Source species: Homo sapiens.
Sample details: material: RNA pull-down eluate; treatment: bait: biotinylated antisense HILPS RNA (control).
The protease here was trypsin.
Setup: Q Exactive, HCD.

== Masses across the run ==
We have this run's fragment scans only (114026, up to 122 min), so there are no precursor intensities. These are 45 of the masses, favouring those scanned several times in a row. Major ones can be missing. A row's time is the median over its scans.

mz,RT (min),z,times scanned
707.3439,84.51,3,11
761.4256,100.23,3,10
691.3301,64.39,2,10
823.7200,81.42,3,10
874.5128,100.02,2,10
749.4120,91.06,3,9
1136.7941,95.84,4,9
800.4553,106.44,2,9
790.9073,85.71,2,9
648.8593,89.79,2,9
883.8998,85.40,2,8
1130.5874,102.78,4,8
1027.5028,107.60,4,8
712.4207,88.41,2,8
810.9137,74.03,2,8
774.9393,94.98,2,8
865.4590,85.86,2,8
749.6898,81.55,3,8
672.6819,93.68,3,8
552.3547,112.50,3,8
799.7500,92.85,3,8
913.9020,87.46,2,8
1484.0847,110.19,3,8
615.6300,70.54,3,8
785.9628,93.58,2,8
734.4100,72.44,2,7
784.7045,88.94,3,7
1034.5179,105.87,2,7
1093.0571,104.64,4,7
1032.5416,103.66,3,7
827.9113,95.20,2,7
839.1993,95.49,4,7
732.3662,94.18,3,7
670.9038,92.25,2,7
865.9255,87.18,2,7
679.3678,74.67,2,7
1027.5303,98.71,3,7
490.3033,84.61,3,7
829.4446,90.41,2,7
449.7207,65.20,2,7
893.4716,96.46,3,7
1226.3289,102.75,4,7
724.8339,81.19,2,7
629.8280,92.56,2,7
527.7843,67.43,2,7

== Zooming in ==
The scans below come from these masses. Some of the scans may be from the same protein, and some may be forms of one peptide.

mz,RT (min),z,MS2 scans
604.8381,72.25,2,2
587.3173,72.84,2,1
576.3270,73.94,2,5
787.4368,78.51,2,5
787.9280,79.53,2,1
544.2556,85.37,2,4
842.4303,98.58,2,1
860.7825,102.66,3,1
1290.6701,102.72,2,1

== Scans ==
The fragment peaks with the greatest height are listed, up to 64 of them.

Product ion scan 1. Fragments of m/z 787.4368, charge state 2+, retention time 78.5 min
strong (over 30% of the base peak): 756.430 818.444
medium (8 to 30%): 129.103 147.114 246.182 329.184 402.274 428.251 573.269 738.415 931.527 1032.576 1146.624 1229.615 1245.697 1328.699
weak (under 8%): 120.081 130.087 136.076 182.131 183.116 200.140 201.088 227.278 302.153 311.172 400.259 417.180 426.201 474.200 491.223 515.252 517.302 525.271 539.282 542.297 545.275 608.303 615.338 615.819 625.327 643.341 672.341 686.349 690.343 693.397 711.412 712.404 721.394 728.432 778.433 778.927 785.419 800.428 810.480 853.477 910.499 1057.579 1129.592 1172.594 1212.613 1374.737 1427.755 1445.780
Matches:
  KAEVNTIPGFDGVVK (very high)
Source protein: Propionyl-CoA carboxylase alpha chain, mitochondrial (PCCA, P05165)
Peak identities: 120.08: immonium F; 129.10: y1-H2O+; 130.09: y1-NH3+; 147.11: y1+; 182.13: b2-H2O+; 183.12: b2-NH3+; 200.14: b2+; 201.09: int(AE); 246.18: y2+; 302.15: int(PGF); 311.17: b3-H2O+; 329.18: b3+; 400.26: a4+; 402.27: y4+; 417.18: int(PGFD); 428.25: b4+; 474.20: int(PGFDG); 517.30: y5+; 525.27: b5-NH3+; 542.30: b5+; 573.27: int(PGFDGV); 625.33: b6-H2O+; 643.34: b6+; 721.39: y7+; 728.43: a7+; 738.42: b7-H2O+; 756.43: b7+; 778.43: prec-H2O++; 778.93: prec-NH3++; 800.43: y8-H2O+; 818.44: y8+; 853.48: b8+; 910.50: b9+; 931.53: y9+; 1032.58: y10+; 1057.58: b10+; 1129.59: y11-NH3+; 1146.62: y11+; 1172.59: b11+; 1212.61: b12-NH3+; 1229.62: b12+; 1245.70: y12+; 1328.70: b13+; 1374.74: y13+; 1427.76: b14+; 1445.78: y14+

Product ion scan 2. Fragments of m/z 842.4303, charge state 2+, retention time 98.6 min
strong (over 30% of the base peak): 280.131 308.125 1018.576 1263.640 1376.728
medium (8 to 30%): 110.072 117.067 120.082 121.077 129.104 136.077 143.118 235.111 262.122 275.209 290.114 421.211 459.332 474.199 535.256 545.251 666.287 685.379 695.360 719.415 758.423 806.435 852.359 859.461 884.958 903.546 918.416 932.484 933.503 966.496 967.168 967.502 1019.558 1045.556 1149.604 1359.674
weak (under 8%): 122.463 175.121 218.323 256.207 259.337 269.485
Matches:
  [Carbamidomethyl]-SYLNMDAIMEAIKK (moderate)
Source protein: Propionyl-CoA carboxylase alpha chain, mitochondrial (PCCA, P05165), if the peptide is right
Peak identities: 117.07: a1+; 129.10: y1-H2O+; 136.08: immonium Y; 275.21: y2+; 280.13: a2+; 290.11: b2-H2O+; 308.13: b2+; 421.21: b3+; 459.33: y4+; 535.26: b4+; 666.29: b5+; 719.42: y6+; 852.36: b7+; 903.55: y8+; 1018.58: y9+; 1149.60: y10+; 1263.64: y11+; 1376.73: y12+

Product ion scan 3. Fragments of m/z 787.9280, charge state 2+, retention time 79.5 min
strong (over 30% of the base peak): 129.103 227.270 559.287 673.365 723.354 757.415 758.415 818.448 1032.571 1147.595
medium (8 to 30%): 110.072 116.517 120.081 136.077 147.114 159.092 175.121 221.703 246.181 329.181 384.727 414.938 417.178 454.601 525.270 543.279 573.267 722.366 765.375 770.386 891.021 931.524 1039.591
Against scan 1, the neutral mass is about 0.98 Da heavier. The peaks in common include that scan's b3+, y1+, y2+, y8+, y9+ and y10+. Shifted by that mass: that scan's b5+ to 543.28, b7+ to 757.42, y11+ to 1147.60.
Matches:
  KAEVN[Deamidated]TIPGFDGVVK (very high)
Source protein: Propionyl-CoA carboxylase alpha chain, mitochondrial (PCCA, P05165)
Peak identities: 120.08: immonium F; 129.10: y1-H2O+; 147.11: y1+; 246.18: y2+; 329.18: b3+; 417.18: int(PGFD); 525.27: b5-H2O+; 543.28: b5+; 573.27: int(PGFDGV); 757.42: b7+; 818.45: y8+; 931.52: y9+; 1032.57: y10+; 1147.60: y11+

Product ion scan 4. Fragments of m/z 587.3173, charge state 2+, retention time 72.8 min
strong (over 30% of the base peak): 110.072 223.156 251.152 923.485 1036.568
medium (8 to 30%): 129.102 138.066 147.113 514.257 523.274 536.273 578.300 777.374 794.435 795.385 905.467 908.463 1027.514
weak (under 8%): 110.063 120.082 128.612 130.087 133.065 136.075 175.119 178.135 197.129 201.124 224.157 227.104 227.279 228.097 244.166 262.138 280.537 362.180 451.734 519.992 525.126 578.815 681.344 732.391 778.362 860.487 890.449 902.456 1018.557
Matches:
  HIEIQVLGDK plus a sodium ion in place of a proton (+21.982 Da), site not determined (high)
Source protein: Propionyl-CoA carboxylase alpha chain, mitochondrial (PCCA, P05165)
Peak identities: 110.07: immonium H; 129.10: y1-H2O+; 130.09: y1-NH3+; 147.11: y1+; 223.16: a2+; 251.15: b2+; 362.18: b3-H2O+; 514.26: b9++; 536.27: y5-NH3+; 578.30: prec-H2O++; 681.34: y6+; 794.44: y7+; 905.47: y8-H2O+; 923.49: y8+; 1018.56: y9-H2O+; 1027.51: b9+; 1036.57: y9+

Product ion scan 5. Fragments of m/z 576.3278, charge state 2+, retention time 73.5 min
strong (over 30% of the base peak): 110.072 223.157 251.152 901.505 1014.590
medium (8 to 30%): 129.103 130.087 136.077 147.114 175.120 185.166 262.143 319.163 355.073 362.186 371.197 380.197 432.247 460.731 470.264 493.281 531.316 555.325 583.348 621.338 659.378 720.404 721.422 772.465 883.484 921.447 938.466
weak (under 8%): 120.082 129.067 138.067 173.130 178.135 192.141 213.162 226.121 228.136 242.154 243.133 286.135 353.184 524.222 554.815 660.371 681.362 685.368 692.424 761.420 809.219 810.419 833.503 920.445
Compared with scan 4, this peptide measures about 21.98 Da lighter. The peaks in common include scan 4's b2+ and y1+. Shifted by that mass: that scan's y6+ to 659.38, y7+ to 772.47, y8+ to 901.51, y9+ to 1014.59.
Matches:
  HIEIQVLGDK (very high)
Source protein: Propionyl-CoA carboxylase alpha chain, mitochondrial (PCCA, P05165)
Peak identities: 110.07: immonium H; 129.10: y1-H2O+; 130.09: y1-NH3+; 147.11: y1+; 185.17: int(VL-CO); 213.16: int(VL); 223.16: a2+; 228.14: int(QV); 242.15: int(IQ); 251.15: b2+; 262.14: y2+; 319.16: y3+; 353.18: int(EIQ-H2O); 362.19: b3-H2O+; 371.20: int(EIQ); 380.20: b3+; 432.25: y4+; 470.26: int(EIQV); 493.28: b4+; 531.32: y5+; 621.34: b5+; 659.38: y6+; 720.40: b6+; 772.47: y7+; 833.50: b7+; 883.48: y8-H2O+; 901.51: y8+; 1014.59: y9+

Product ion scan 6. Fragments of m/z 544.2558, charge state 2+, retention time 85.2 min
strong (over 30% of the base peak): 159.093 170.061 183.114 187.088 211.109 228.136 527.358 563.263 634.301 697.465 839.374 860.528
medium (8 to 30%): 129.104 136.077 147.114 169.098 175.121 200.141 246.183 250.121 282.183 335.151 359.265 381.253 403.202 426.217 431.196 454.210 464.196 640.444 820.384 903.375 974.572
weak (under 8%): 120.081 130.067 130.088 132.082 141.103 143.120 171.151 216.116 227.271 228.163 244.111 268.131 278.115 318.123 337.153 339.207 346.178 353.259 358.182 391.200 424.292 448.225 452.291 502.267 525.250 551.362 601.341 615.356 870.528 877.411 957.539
Matches:
  IN[Ammonia-loss]GWAVEC[Carbamidomethyl]R (moderate)
Source protein: Propionyl-CoA carboxylase alpha chain, mitochondrial (PCCA, P05165), if the peptide is right
Peak identities: 159.09: immonium W; 175.12: y1+; 183.11: a2+; 211.11: b2+; 250.12: b3-H2O+; 268.13: b3+; 318.12: y2-NH3+; 335.15: y2+; 426.22: a4+; 454.21: b4+; 464.20: y3+; 525.25: b5+; 563.26: y4+; 634.30: y5+; 820.38: y6+; 877.41: y7+

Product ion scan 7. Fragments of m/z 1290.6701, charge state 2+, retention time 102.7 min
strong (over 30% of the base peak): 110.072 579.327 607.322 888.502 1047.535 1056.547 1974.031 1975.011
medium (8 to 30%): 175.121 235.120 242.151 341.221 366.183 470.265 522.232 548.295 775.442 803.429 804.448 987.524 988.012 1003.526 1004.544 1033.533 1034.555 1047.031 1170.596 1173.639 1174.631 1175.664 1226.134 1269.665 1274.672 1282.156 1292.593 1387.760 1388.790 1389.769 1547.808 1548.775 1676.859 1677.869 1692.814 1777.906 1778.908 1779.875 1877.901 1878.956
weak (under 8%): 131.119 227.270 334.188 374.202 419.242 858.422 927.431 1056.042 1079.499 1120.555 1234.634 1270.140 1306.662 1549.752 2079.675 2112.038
Matches:
  LQVEHPVTEC[Carbamidomethyl]ITGLDLVQEMIR (very high)
Source protein: Propionyl-CoA carboxylase alpha chain, mitochondrial (PCCA, P05165)
Peak identities: 110.07: immonium H; 175.12: y1+; 235.12: int(HP); 242.15: b2+; 334.19: int(HPV); 341.22: b3+; 419.24: y3+; 470.27: b4+; 548.30: y4+; 579.33: a5+; 607.32: b5+; 803.43: b7+; 888.50: y7+; 987.52: y17++; 1003.53: y8+; 1033.53: b9+; 1047.03: y18-H2O++; 1047.54: y18-NH3++; 1056.04: y18++; 1120.56: y19++; 1173.64: y10+; 1274.67: y11+; 1282.16: prec-NH3++; 1306.66: b11+; 1387.76: y12+; 1547.81: y13+; 1676.86: y14+; 1677.87: y14+ isotope; 1692.81: b15+; 1777.91: y15+; 1778.91: y15+ isotope; 1974.03: y17+

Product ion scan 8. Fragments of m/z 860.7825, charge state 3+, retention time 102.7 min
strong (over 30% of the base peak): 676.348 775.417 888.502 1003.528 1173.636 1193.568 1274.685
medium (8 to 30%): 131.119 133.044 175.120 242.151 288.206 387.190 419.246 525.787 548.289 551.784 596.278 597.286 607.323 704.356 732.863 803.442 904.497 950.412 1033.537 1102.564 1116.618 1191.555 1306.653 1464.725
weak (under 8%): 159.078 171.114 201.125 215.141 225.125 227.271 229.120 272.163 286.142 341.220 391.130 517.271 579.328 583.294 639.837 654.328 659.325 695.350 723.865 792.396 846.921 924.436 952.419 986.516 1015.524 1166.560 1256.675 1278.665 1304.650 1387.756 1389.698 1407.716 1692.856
The same neutral mass as scan 7, at another charge and at about the same time. The peaks in common include scan 7's y1+, y3+, y4+, y7+, y8+, y10+, y11+ and y12+.
Matches:
  LQVEHPVTEC[Carbamidomethyl]ITGLDLVQEMIR (very high)
Source protein: Propionyl-CoA carboxylase alpha chain, mitochondrial (PCCA, P05165)
Peak identities: 133.04: immonium C(cam); 159.08: int(TG); 171.11: int(GL); 175.12: y1+; 201.13: int(VT); 215.14: int(IT); 225.13: b2-NH3+; 229.12: int(VE); 242.15: b2+; 272.16: int(ITG); 286.14: int(GLD); 288.21: y2+; 341.22: b3+; 387.19: int(TGLD); 391.13: int(TEC[Carbamidomethyl]); 419.25: y3+; 517.27: b9++; 548.29: y4+; 579.33: a5+; 597.29: b10++; 607.32: b5+; 659.33: y5-NH3+; 676.35: y5+; 695.35: b12-H2O++; 704.36: b12++; 723.87: b13-H2O++; 732.86: b13++; 775.42: y6+; 803.44: b7+; 846.92: b15++; 888.50: y7+; 904.50: b8+; 1003.53: y8+; 1015.52: b9-H2O+; 1033.54: b9+; 1116.62: y9+; 1173.64: y10+; 1193.57: b10+; 1256.68: y11-H2O+; 1274.69: y11+; 1278.67: a11+; 1306.65: b11+; 1387.76: y12+; 1389.70: b12-H2O+; 1464.73: b13+

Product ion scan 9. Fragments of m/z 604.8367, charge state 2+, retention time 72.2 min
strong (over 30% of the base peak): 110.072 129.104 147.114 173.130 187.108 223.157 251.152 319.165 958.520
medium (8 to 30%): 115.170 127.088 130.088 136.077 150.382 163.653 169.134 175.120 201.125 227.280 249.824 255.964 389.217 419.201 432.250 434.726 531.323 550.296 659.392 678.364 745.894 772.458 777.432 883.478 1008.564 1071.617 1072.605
Against scan 5, the neutral mass is about 57.02 Da heavier. Recurring here: that scan's b2+, y1+, y3+, y4+, y5+ and y7+. Shifted by that mass: scan 5's b4+ to 550.30, b5+ to 678.36, b6+ to 777.43, y8+ to 958.52, y9+ to 1071.62.
Matches:
  HIE[Carbamidomethyl]IQVLGDK (high)
Source protein: Propionyl-CoA carboxylase alpha chain, mitochondrial (PCCA, P05165)
Peak identities: 110.07: immonium H; 129.10: y1-H2O+; 130.09: y1-NH3+; 147.11: y1+; 223.16: a2+; 251.15: b2+; 319.17: y3+; 389.22: b6++; 419.20: b3-H2O+; 432.25: y4+; 531.32: y5+; 550.30: b4+; 678.36: b5+; 772.46: y7+; 777.43: b6+; 958.52: y8+; 1071.62: y9+

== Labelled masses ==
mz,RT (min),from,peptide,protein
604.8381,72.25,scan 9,HIE[Carbamidomethyl]IQVLGDK,PCCA
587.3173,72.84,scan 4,"HIEIQVLGDK plus a sodium ion in place of a proton (+21.982 Da), site not determined",PCCA
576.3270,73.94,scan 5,HIEIQVLGDK,PCCA
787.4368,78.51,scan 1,KAEVNTIPGFDGVVK,PCCA
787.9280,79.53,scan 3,KAEVN[Deamidated]TIPGFDGVVK,PCCA
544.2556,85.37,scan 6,IN[Ammonia-loss]GWAVEC[Carbamidomethyl]R (uncertain),"PCCA, if the peptide is right"
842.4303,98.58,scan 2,[Carbamidomethyl]-SYLNMDAIMEAIKK (uncertain),"PCCA, if the peptide is right"
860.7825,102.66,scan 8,LQVEHPVTEC[Carbamidomethyl]ITGLDLVQEMIR,PCCA
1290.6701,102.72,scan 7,LQVEHPVTEC[Carbamidomethyl]ITGLDLVQEMIR,PCCA

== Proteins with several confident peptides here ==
- Scans 1, 3, 4, 5, 7, 8 and 9: 3 peptides of Propionyl-CoA carboxylase alpha chain, mitochondrial (PCCA, P05165). These scans cover residues 186-200, 269-278 and 354-375 of its 728 residues. Scans 2 and 6 may belong here too.